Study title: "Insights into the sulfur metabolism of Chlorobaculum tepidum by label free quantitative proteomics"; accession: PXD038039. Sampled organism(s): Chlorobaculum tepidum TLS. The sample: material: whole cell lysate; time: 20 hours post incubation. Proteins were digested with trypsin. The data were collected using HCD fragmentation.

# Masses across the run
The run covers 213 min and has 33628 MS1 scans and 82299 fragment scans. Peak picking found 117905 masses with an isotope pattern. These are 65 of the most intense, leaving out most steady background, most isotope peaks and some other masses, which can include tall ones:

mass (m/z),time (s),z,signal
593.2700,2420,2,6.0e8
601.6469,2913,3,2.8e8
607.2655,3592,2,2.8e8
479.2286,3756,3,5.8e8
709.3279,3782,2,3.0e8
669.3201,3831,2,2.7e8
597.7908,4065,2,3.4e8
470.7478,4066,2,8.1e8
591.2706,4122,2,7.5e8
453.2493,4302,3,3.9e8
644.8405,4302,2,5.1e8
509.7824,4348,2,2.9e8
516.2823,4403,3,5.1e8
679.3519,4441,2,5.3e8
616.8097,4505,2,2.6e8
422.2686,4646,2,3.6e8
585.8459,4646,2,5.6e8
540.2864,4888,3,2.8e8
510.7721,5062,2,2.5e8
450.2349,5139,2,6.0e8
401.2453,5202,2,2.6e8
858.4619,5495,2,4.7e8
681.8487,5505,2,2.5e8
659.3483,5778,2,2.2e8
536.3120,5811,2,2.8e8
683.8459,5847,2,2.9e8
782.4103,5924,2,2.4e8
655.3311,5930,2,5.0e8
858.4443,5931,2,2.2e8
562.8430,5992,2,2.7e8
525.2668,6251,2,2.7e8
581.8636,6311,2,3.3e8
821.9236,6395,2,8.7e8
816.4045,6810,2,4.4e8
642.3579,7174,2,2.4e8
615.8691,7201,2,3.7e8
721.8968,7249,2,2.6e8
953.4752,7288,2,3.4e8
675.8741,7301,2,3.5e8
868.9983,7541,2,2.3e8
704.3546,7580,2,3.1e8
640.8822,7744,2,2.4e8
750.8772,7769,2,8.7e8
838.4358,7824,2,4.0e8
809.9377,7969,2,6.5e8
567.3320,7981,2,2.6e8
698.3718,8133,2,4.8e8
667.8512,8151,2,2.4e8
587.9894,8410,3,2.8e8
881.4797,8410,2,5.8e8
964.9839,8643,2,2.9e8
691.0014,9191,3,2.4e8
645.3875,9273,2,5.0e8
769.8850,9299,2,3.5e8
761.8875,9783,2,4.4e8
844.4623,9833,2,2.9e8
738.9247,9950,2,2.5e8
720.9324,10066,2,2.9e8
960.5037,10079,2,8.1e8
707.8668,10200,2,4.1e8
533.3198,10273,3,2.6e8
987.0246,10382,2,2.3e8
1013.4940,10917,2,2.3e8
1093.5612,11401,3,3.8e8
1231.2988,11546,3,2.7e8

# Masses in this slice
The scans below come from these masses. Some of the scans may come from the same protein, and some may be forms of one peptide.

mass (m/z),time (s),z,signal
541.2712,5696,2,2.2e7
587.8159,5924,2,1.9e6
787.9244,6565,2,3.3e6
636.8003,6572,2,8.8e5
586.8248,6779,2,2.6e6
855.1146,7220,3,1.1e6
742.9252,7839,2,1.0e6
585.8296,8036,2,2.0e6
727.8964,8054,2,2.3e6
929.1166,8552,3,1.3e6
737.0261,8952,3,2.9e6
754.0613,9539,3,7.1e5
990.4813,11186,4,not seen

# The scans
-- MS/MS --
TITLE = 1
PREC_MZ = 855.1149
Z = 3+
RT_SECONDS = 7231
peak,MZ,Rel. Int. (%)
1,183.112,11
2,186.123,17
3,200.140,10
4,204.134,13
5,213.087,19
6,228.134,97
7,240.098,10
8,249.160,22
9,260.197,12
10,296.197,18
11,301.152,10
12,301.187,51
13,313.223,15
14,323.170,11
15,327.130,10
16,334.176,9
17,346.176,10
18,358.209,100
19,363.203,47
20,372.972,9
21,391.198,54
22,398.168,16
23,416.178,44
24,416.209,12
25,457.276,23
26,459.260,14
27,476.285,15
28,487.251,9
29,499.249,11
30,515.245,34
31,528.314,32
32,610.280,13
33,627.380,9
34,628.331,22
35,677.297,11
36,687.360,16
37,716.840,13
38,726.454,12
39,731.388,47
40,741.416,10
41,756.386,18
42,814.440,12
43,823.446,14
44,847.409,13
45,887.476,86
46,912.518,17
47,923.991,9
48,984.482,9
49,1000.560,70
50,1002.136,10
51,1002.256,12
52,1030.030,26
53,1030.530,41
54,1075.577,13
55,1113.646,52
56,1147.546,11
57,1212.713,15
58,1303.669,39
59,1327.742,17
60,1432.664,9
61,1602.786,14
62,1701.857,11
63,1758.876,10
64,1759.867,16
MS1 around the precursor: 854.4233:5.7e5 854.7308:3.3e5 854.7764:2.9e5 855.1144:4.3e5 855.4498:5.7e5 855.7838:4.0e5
Identified fragments: none made
Proposed sequence: unassigned
Some peaks fit a peptide that may have been co-isolated: GGLYIPDTGKEKPMYGEVVAVGPGK, 3+, precursor 854.78. Ions: y2+ 204.134, b3+ 228.134, y3+ 301.187, y4+ 358.209, b4+ 391.198, y5+ 457.276, y6+ 528.314, y7+ 627.380, y8+ 726.454, y10+ 912.518, y11+ 1075.577, y13+ 1303.669

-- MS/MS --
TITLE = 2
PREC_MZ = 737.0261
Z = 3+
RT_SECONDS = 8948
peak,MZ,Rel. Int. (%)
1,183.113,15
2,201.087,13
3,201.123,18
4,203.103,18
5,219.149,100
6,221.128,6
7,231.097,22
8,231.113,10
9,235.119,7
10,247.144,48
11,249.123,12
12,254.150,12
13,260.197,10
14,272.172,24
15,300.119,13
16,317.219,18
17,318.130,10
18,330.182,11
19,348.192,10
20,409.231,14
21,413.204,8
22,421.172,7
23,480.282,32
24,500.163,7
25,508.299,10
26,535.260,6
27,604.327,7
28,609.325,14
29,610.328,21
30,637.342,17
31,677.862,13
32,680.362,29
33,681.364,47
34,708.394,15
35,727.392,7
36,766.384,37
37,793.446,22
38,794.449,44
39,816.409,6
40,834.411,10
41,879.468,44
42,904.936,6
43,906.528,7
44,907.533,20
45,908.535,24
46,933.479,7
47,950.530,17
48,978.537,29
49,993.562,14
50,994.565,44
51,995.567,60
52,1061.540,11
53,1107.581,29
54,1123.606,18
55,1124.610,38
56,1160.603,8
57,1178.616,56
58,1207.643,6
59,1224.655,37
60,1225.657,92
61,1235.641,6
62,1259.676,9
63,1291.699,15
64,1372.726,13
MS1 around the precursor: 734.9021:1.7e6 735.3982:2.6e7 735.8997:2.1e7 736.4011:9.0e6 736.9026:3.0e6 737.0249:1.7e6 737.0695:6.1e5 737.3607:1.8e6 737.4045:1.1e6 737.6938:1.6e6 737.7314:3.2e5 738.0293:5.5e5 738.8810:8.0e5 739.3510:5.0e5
Identified fragments: {"272.172": "y2+ +PR", "409.231": "y3+ +H", "508.299": "y4+ +V", "637.342": "y5+ +E", "766.384": "y6+ +E", "879.468": "y7+ +I", "978.537": "y8+ +V", "1107.581": "y9+ +E", "1178.616": "y10+ +A", "1291.699": "y11+ +I", "904.936": "y16++", "201.123": "b2+ +LS", "1160.603": "y10-H2O+", "183.113": "b2-H2O+", "254.150": "b3-H2O+"}
Proposed sequence: LSAEGTDDEIAEVIEEVHPR (confidence 99%)
Protein: Uncharacterized protein (CT0681, Q8KEK7)

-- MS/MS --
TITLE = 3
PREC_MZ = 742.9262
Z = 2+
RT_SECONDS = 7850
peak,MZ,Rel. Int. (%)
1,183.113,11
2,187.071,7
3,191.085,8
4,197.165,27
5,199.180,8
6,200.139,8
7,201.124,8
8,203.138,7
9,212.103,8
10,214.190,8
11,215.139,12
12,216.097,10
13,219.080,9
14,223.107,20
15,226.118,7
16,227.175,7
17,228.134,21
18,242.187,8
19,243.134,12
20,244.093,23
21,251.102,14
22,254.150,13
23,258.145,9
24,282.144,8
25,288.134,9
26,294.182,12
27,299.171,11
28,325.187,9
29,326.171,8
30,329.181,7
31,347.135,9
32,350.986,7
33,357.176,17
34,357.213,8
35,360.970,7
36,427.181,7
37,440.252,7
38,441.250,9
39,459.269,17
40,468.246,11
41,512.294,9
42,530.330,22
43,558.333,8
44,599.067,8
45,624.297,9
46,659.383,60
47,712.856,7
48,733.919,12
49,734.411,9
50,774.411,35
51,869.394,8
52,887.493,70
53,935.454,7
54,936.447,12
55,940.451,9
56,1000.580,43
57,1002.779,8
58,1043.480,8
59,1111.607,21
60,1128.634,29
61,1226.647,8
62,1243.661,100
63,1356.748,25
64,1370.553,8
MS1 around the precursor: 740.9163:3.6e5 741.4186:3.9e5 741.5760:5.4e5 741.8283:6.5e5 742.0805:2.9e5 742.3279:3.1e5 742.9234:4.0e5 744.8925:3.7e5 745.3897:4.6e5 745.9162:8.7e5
Identified fragments: {"459.269": "y4+", "558.333": "y5+ +V", "659.383": "y6+ +T", "774.411": "y7+ +D", "887.493": "y8+ +L", "1000.580": "y9+ +L", "1128.634": "y10+ +Q", "1243.661": "y11+ +D", "1356.748": "y12+ +I", "242.187": "b2+ +KI", "357.213": "b3+ +D", "1111.607": "y10-NH3+", "1226.647": "y11-NH3+", "468.246": "b4-NH3+", "214.190": "a2+", "733.919": "precursor-H2O++", "734.411": "precursor-NH3++", "183.113": "TV-H2O internal", "199.180": "LL-CO internal", "200.139": "LN-CO internal", "201.124": "TV internal", "216.097": "DQ-CO internal", "227.175": "LL internal", "228.134": "LN internal", "244.093": "DQ internal", "258.145": "TVG internal", "357.176": "IDQ internal"}
Proposed sequence: KIDQLLDTVGLNR (confidence 99%)
Protein: Peptide ABC transporter, ATP-binding protein (CT1645, Q8KBY7)

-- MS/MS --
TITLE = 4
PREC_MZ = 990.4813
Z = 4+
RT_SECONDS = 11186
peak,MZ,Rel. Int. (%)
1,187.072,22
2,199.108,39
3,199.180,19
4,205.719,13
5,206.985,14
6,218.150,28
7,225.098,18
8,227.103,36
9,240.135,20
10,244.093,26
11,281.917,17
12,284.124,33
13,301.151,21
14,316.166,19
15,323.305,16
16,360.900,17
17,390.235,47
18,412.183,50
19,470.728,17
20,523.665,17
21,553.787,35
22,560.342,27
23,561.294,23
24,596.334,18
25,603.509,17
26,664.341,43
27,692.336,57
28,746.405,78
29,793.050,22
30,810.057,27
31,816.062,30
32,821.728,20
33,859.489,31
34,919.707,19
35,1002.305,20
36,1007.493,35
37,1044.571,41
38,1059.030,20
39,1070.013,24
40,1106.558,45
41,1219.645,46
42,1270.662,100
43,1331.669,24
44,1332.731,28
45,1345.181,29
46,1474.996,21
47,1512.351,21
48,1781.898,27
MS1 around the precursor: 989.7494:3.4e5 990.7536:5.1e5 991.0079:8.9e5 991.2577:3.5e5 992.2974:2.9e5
Identified fragments: none made
Proposed sequence: none found

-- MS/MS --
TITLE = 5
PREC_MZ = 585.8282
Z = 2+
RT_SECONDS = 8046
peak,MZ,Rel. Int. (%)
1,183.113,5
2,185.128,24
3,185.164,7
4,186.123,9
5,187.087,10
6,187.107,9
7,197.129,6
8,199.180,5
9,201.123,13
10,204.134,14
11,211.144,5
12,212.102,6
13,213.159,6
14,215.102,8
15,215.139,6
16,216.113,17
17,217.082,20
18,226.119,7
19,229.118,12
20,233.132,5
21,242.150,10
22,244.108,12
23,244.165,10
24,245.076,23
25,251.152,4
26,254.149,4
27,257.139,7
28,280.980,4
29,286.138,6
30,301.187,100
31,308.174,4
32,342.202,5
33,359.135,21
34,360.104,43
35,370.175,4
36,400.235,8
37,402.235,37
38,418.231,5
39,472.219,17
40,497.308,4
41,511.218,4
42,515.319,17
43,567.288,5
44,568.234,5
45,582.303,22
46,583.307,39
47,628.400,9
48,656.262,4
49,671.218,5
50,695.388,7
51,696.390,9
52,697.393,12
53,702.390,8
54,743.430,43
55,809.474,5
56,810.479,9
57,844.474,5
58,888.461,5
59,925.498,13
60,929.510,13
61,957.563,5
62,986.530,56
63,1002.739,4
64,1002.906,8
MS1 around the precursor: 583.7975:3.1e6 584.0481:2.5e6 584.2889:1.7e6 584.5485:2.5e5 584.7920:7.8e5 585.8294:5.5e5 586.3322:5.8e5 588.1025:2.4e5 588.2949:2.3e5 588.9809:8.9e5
Identified fragments: {"204.134": "y2+ +GK", "301.187": "y3+ +P", "402.235": "y4+ +T", "515.319": "y5+ +I", "628.400": "y6+ +I", "743.430": "y7+ +D", "929.510": "y8+ +W", "986.530": "y9+ +G", "185.128": "b2+ +AL", "242.150": "b3+ +G", "186.123": "y2-H2O+", "187.107": "y2-NH3+", "497.308": "y5-H2O+", "197.129": "IT-H2O internal", "201.123": "DI-CO internal", "215.139": "IT internal", "216.113": "GW-CO internal", "229.118": "DI internal", "244.108": "GW internal", "342.202": "DII internal", "359.135": "GWD internal", "472.219": "LGWD internal"}
Proposed sequence: ALGWDIITPGK (confidence 99%)
Protein: D-alanyl-D-alanine carboxypeptidease, putative (CT0324, Q8KFK2)

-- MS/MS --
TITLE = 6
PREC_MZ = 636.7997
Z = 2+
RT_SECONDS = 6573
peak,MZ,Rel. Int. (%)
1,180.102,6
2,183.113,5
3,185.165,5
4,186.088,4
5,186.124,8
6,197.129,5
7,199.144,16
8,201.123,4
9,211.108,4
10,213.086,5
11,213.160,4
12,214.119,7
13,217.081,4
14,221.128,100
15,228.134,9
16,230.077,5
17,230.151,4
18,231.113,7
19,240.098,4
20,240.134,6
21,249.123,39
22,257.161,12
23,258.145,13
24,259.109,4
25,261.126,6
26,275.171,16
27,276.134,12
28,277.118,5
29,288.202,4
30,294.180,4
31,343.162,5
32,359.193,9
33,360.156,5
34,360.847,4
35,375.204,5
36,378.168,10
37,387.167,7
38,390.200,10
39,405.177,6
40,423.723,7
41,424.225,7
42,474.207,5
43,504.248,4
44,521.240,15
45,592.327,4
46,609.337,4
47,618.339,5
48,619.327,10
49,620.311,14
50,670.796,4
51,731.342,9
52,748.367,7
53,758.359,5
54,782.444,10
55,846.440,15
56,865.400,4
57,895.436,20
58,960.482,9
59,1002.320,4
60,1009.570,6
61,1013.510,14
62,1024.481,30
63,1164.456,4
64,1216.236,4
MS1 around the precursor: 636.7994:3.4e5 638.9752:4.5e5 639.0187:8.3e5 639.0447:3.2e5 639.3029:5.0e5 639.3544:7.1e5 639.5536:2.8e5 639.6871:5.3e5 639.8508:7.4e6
Identified fragments: {"275.171": "y2+ +QK", "390.200": "y3+ +D", "521.240": "y4+ +M", "620.311": "y5+ +V", "748.367": "y6+ +Q", "895.436": "y7+ +F", "1024.481": "y8+ +E", "249.123": "b2+ +TF", "378.168": "b3+ +E", "257.161": "y2-H2O+", "258.145": "y2-NH3+", "731.342": "y6-NH3+", "231.113": "b2-H2O+", "360.156": "b3-H2O+", "865.400": "b7-H2O+", "221.128": "a2+", "228.134": "QV internal", "259.109": "FE-H2O internal", "276.134": "FQ internal", "277.118": "FE internal", "375.204": "FQV internal", "387.167": "EFQ-H2O internal", "405.177": "EFQ internal", "474.207": "QVMD internal", "504.248": "EFQV internal"}
Proposed sequence: TFEFQVMDQK (confidence 99%)
Protein: Uncharacterized protein (CT0681, Q8KEK7)

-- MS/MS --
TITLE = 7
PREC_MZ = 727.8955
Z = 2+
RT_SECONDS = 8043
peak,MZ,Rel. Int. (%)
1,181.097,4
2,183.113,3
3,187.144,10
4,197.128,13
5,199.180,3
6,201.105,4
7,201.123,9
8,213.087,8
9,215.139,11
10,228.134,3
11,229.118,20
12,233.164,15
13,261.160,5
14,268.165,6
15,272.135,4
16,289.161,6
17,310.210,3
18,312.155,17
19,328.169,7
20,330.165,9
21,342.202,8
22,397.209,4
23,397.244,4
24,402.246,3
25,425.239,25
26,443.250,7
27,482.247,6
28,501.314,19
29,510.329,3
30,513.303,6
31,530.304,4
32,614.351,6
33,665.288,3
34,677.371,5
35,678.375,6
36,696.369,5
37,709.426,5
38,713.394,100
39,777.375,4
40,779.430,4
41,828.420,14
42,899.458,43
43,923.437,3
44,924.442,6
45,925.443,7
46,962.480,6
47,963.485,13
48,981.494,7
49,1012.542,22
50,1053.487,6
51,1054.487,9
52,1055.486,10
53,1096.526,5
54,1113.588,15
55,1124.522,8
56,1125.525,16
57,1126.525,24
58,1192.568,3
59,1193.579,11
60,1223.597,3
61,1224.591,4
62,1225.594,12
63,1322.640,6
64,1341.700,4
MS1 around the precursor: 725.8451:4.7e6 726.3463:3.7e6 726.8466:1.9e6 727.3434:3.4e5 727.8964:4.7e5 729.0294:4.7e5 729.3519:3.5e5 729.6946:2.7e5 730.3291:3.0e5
Identified fragments: {"289.161": "y2+ +NR", "402.246": "y3+ +L", "501.314": "y4+ +V", "713.394": "y6+ +PD", "828.420": "y7+ +D", "899.458": "y8+ +A", "1012.542": "y9+ +I", "1113.588": "y10+ +T", "1341.700": "y12+ +DL", "229.118": "b2+ +ID", "342.202": "b3+ +L", "443.250": "b4+ +T", "272.135": "y2-NH3+", "696.369": "y6-NH3+", "425.239": "b4-H2O+", "201.123": "a2+", "187.144": "LT-CO internal", "197.128": "LT-H2O internal", "213.087": "DP internal", "215.139": "LT internal", "228.134": "LN internal", "312.155": "PDV internal", "330.165": "DLT internal", "397.209": "IADP internal"}
Proposed sequence: IDLTIADPDVLNR (confidence 99%)
Protein: Uncharacterized protein (CT0681, Q8KEK7)

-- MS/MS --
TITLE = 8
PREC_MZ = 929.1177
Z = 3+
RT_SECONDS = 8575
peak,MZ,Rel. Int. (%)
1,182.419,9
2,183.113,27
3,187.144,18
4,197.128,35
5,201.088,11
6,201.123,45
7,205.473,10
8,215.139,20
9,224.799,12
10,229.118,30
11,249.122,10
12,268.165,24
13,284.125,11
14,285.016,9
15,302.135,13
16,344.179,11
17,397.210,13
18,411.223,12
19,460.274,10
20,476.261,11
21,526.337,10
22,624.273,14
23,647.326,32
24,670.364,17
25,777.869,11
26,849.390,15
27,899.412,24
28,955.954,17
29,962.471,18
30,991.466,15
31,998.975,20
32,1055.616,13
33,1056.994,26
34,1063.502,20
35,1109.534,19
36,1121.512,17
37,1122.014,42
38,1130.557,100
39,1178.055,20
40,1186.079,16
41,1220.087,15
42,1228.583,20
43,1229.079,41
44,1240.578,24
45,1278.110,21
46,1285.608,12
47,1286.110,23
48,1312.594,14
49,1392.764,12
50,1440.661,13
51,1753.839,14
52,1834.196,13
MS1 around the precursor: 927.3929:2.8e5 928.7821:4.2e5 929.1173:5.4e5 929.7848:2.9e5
Identified fragments: {"647.326": "y5+", "849.390": "y7+ +SD", "962.471": "y8+ +I", "1130.557": "y10+ +PA", "1753.839": "y16+", "998.975": "y18++ +SR", "1063.502": "y19++ +E", "1285.608": "y23++", "215.139": "b2+ +LT", "197.128": "b2-H2O+", "268.165": "b3-H2O+", "397.210": "b4-H2O+", "187.144": "a2+", "284.125": "ADP internal", "302.135": "TAE internal", "1286.110": "y23++ M+1"}
Proposed sequence: LTAEMLESRPPGWADPAISDQWTGR at M+1 (confidence 90%)
Protein: Uncharacterized protein (CT0657, Q8KEN0)

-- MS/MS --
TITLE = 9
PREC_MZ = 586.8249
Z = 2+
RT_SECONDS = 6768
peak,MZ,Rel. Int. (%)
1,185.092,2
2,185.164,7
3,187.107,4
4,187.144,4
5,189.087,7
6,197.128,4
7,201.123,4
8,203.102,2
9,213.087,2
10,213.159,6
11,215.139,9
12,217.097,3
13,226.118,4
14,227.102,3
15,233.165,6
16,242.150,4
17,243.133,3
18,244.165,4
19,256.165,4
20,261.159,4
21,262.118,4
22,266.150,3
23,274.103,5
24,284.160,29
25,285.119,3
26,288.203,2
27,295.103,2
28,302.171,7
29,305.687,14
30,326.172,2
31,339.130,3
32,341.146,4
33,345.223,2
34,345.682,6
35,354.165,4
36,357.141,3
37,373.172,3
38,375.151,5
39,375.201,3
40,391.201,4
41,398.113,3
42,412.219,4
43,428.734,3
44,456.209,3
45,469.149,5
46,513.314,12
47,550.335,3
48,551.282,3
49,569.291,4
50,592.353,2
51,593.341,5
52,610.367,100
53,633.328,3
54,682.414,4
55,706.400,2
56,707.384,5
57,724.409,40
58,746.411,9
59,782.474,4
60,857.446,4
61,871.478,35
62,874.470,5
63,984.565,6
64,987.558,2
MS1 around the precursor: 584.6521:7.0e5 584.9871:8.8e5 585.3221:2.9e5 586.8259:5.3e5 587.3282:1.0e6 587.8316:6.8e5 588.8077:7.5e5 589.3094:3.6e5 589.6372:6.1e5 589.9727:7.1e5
Identified fragments: {"288.203": "y2+ +LR", "345.223": "y3+ +G", "513.314": "y5+ +PA", "610.367": "y6+ +P", "305.687": "y6++", "724.409": "y7+ +N", "871.478": "y8+ +F", "984.565": "y9+ +L", "189.087": "b2+ +ST", "302.171": "b3+ +L", "593.341": "y6-NH3+", "707.384": "y7-NH3+", "284.160": "b3-H2O+", "187.144": "TL-CO internal", "197.128": "TL-H2O internal", "215.139": "TL internal", "226.118": "PAG internal", "233.165": "LF-CO internal", "242.150": "AGL internal", "261.159": "LF internal", "262.118": "FN internal", "266.150": "PPA internal", "375.201": "LFN internal"}
Proposed sequence: STLFNPPAGLR (confidence 99%)
Protein: D-alanyl-D-alanine carboxypeptidease, putative (CT0324, Q8KFK2)

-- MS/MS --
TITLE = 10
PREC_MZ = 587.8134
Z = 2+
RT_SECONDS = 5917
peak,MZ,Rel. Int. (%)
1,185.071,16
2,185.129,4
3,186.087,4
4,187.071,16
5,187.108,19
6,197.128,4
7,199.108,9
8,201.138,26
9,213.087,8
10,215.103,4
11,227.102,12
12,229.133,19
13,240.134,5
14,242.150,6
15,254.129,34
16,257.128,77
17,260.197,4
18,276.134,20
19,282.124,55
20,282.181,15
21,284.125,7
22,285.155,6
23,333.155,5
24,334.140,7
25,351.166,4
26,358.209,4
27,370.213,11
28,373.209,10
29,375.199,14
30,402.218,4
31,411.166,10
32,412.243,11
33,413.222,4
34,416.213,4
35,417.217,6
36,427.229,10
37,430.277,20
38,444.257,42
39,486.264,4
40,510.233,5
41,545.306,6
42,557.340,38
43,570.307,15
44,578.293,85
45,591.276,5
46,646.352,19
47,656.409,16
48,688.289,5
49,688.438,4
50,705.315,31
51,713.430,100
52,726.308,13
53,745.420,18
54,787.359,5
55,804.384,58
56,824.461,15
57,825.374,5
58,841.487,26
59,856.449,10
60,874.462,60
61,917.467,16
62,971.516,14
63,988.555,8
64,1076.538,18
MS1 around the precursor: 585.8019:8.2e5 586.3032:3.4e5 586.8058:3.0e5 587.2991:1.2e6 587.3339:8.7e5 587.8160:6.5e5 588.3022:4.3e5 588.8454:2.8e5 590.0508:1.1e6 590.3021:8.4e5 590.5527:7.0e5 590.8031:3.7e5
Identified fragments: {"444.257": "y4+", "557.340": "y5+ +L", "656.409": "y6+ +V", "713.430": "y7+ +G", "841.487": "y8+ +Q", "988.555": "y9+ +F", "187.071": "b2+ +GE", "334.140": "b3+ +F", "427.229": "y4-NH3+", "824.461": "y8-NH3+", "412.243": "y8-H2O++", "486.264": "y9-NH3++", "285.155": "QGV internal", "333.155": "FQG internal"}
Proposed sequence: GEFQGVLPTAR (confidence 99%)
Protein: Uncharacterized protein (CT0681, Q8KEK7)

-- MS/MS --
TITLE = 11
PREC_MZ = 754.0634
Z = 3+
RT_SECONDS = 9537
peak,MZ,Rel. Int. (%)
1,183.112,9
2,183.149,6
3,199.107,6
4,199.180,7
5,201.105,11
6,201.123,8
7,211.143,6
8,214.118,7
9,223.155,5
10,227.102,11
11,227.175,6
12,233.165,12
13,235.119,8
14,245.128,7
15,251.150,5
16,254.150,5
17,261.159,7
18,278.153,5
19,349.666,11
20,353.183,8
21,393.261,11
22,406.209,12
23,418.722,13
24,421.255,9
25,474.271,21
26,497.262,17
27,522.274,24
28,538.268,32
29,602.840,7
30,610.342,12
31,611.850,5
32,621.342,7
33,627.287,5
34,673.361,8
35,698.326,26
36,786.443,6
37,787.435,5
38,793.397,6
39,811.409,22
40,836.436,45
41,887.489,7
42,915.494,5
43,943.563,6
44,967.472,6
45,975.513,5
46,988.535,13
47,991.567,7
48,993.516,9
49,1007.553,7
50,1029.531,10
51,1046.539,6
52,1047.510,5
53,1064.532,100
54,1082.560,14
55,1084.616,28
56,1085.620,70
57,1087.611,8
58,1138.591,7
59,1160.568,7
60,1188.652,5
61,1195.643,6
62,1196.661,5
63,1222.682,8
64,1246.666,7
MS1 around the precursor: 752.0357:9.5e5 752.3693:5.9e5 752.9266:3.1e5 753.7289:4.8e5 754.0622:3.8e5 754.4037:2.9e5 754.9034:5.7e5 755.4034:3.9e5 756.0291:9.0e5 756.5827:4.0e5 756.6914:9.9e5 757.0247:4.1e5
Identified fragments: {"497.262": "y4+", "610.342": "y5+ +L", "836.436": "y7+ +PE", "418.722": "y7++", "967.472": "y8+ +M", "1064.532": "y9+ +P", "235.119": "b2+ +HP", "627.287": "b5+ +YTQ", "698.326": "b6+ +A", "349.666": "b6++", "811.409": "b7+ +L", "406.209": "b7++", "1082.560": "b10+ +LSA", "1195.643": "b11+ +I", "1047.510": "y9-NH3+", "793.397": "b7-H2O+", "993.516": "b9-H2O+", "183.112": "LS-H2O internal", "183.149": "IP-CO internal", "199.107": "PE-CO internal", "199.180": "LL-CO internal", "201.123": "LS internal", "211.143": "IP internal", "227.102": "PE internal", "227.175": "LL internal"}
Proposed sequence: HPYTQALLSAIPMPELGHQR at M+1 (confidence 99%)
Protein: Peptide ABC transporter, ATP-binding protein (CT1645, Q8KBY7)

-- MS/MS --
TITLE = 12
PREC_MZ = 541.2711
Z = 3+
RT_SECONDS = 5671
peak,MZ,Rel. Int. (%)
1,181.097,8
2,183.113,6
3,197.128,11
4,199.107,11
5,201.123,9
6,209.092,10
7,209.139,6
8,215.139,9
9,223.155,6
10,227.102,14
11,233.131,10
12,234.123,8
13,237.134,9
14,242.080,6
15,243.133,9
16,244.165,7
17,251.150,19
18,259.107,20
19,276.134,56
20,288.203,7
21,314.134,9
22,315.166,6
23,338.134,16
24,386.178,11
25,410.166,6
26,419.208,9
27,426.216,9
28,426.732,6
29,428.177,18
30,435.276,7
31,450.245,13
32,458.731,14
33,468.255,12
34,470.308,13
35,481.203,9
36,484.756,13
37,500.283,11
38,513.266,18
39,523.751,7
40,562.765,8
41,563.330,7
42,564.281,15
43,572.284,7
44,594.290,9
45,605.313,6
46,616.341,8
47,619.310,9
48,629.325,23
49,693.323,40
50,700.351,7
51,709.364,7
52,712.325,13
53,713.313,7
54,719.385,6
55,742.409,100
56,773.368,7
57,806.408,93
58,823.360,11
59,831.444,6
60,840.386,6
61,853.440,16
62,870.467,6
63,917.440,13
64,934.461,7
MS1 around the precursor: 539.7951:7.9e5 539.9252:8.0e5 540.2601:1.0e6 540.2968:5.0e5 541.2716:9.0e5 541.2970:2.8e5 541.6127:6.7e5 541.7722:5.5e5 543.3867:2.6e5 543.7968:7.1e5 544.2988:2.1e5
Identified fragments: {"468.255": "y4+", "712.325": "y6+ +DE", "840.386": "y7+ +Q", "227.102": "b2+ +EP", "450.245": "y4-H2O+", "823.360": "y7-NH3+", "209.092": "b2-H2O+", "338.134": "b3-H2O+", "199.107": "a2+"}
Proposed sequence: EPELLSLQDEPSHK (confidence 90%)
Protein: Peptide ABC transporter, ATP-binding protein (CT1645, Q8KBY7)
Likely interfering peptide: FQLEEM[+15.9949]LR, 2+, precursor 541.27. Ions: b2+ 276.134, y2+ 288.203, y4+ 564.281, y5+ 693.323, y6+ 806.408, y7+ 934.461

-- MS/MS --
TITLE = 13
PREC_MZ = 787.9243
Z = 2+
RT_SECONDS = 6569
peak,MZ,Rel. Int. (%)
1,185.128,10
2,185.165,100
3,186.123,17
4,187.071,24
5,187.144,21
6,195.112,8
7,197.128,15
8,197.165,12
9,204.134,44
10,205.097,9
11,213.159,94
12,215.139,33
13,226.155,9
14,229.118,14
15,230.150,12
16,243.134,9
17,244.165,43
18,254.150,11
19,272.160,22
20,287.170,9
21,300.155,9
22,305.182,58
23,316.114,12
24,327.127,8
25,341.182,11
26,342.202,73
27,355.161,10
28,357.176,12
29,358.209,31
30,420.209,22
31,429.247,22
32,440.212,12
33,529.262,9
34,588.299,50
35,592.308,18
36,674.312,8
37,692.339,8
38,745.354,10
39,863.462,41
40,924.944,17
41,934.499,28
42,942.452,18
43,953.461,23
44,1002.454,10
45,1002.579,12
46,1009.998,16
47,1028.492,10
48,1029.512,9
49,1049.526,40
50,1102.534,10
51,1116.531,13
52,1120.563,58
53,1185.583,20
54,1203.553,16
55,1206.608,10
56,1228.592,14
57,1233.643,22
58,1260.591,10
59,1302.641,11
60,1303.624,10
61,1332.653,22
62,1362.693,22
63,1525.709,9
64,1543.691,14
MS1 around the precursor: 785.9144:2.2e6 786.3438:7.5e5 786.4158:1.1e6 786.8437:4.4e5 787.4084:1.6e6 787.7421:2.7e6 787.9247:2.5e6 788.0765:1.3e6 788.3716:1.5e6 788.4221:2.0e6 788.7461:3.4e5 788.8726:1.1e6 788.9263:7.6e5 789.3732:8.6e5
Identified fragments: {"244.165": "y2+ +PK", "358.209": "y3+ +N", "429.247": "y4+ +A", "592.308": "y5+ +Y", "863.462": "y8+ +GTL", "934.499": "y9+ +A", "1049.526": "y10+ +D", "1120.563": "y11+ +A", "1233.643": "y12+ +I", "1362.693": "y13+ +E", "213.159": "b2+ +IV", "342.202": "b3+ +E", "226.155": "y2-H2O+", "341.182": "y3-NH3+", "185.165": "a2+", "185.128": "IA internal", "187.071": "AD internal", "187.144": "TL-CO internal", "197.128": "TL-H2O internal", "215.139": "TL internal", "229.118": "VE internal", "243.134": "EI internal", "254.150": "GTL-H2O internal", "272.160": "GTL internal", "300.155": "IAD internal"}
Proposed sequence: IVEIADAGTLYANPK (confidence 99%)
Protein: Peptide ABC transporter, ATP-binding protein (CT1645, Q8KBY7)
Likely interfering peptide: KTLGLGEESIFSRPEQPADTGK, 3+, precursor 787.41. Ions: y2+ 204.134, b2+ 230.150, y3+ 305.182, y4+ 420.209, y6+ 588.299, y9+ 942.452, y11+ 1185.583, y12+ 1332.653

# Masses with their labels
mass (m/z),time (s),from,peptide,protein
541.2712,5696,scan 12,EPELLSLQDEPSHK,"Peptide ABC transporter, ATP-binding protein (Q8KBY7)"
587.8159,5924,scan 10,GEFQGVLPTAR,Uncharacterized protein (Q8KEK7)
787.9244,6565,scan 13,IVEIADAGTLYANPK,"Peptide ABC transporter, ATP-binding protein (Q8KBY7)"
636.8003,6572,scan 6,TFEFQVMDQK,Uncharacterized protein (Q8KEK7)
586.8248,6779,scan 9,STLFNPPAGLR,"D-alanyl-D-alanine carboxypeptidease, putative (Q8KFK2)"
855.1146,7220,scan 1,no label,-
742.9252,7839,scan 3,KIDQLLDTVGLNR,"Peptide ABC transporter, ATP-binding protein (Q8KBY7)"
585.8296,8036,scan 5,ALGWDIITPGK,"D-alanyl-D-alanine carboxypeptidease, putative (Q8KFK2)"
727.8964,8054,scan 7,IDLTIADPDVLNR,Uncharacterized protein (Q8KEK7)
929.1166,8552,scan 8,LTAEMLESRPPGWADPAISDQWTGR at M+1,Uncharacterized protein (Q8KEN0)
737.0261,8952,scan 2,LSAEGTDDEIAEVIEEVHPR,Uncharacterized protein (Q8KEK7)
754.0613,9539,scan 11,HPYTQALLSAIPMPELGHQR at M+1,"Peptide ABC transporter, ATP-binding protein (Q8KBY7)"
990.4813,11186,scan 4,no label,-

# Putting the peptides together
- Scans 2, 6, 7 and 10: 4 peptides of Uncharacterized protein (CT0681, Q8KEK7). These scans cover residues 180-199, 256-276 and 283-295 of its 328 residues.
- Scans 3, 11, 12 and 13: 4 peptides of Peptide ABC transporter, ATP-binding protein (CT1645, Q8KBY7). These scans cover residues 137-149, 237-271 and 307-320 of its 327 residues.
- Scans 5 and 9: 2 peptides of D-alanyl-D-alanine carboxypeptidease, putative (CT0324, Q8KFK2). These scans cover residues 213-223 and 304-314 of its 380 residues.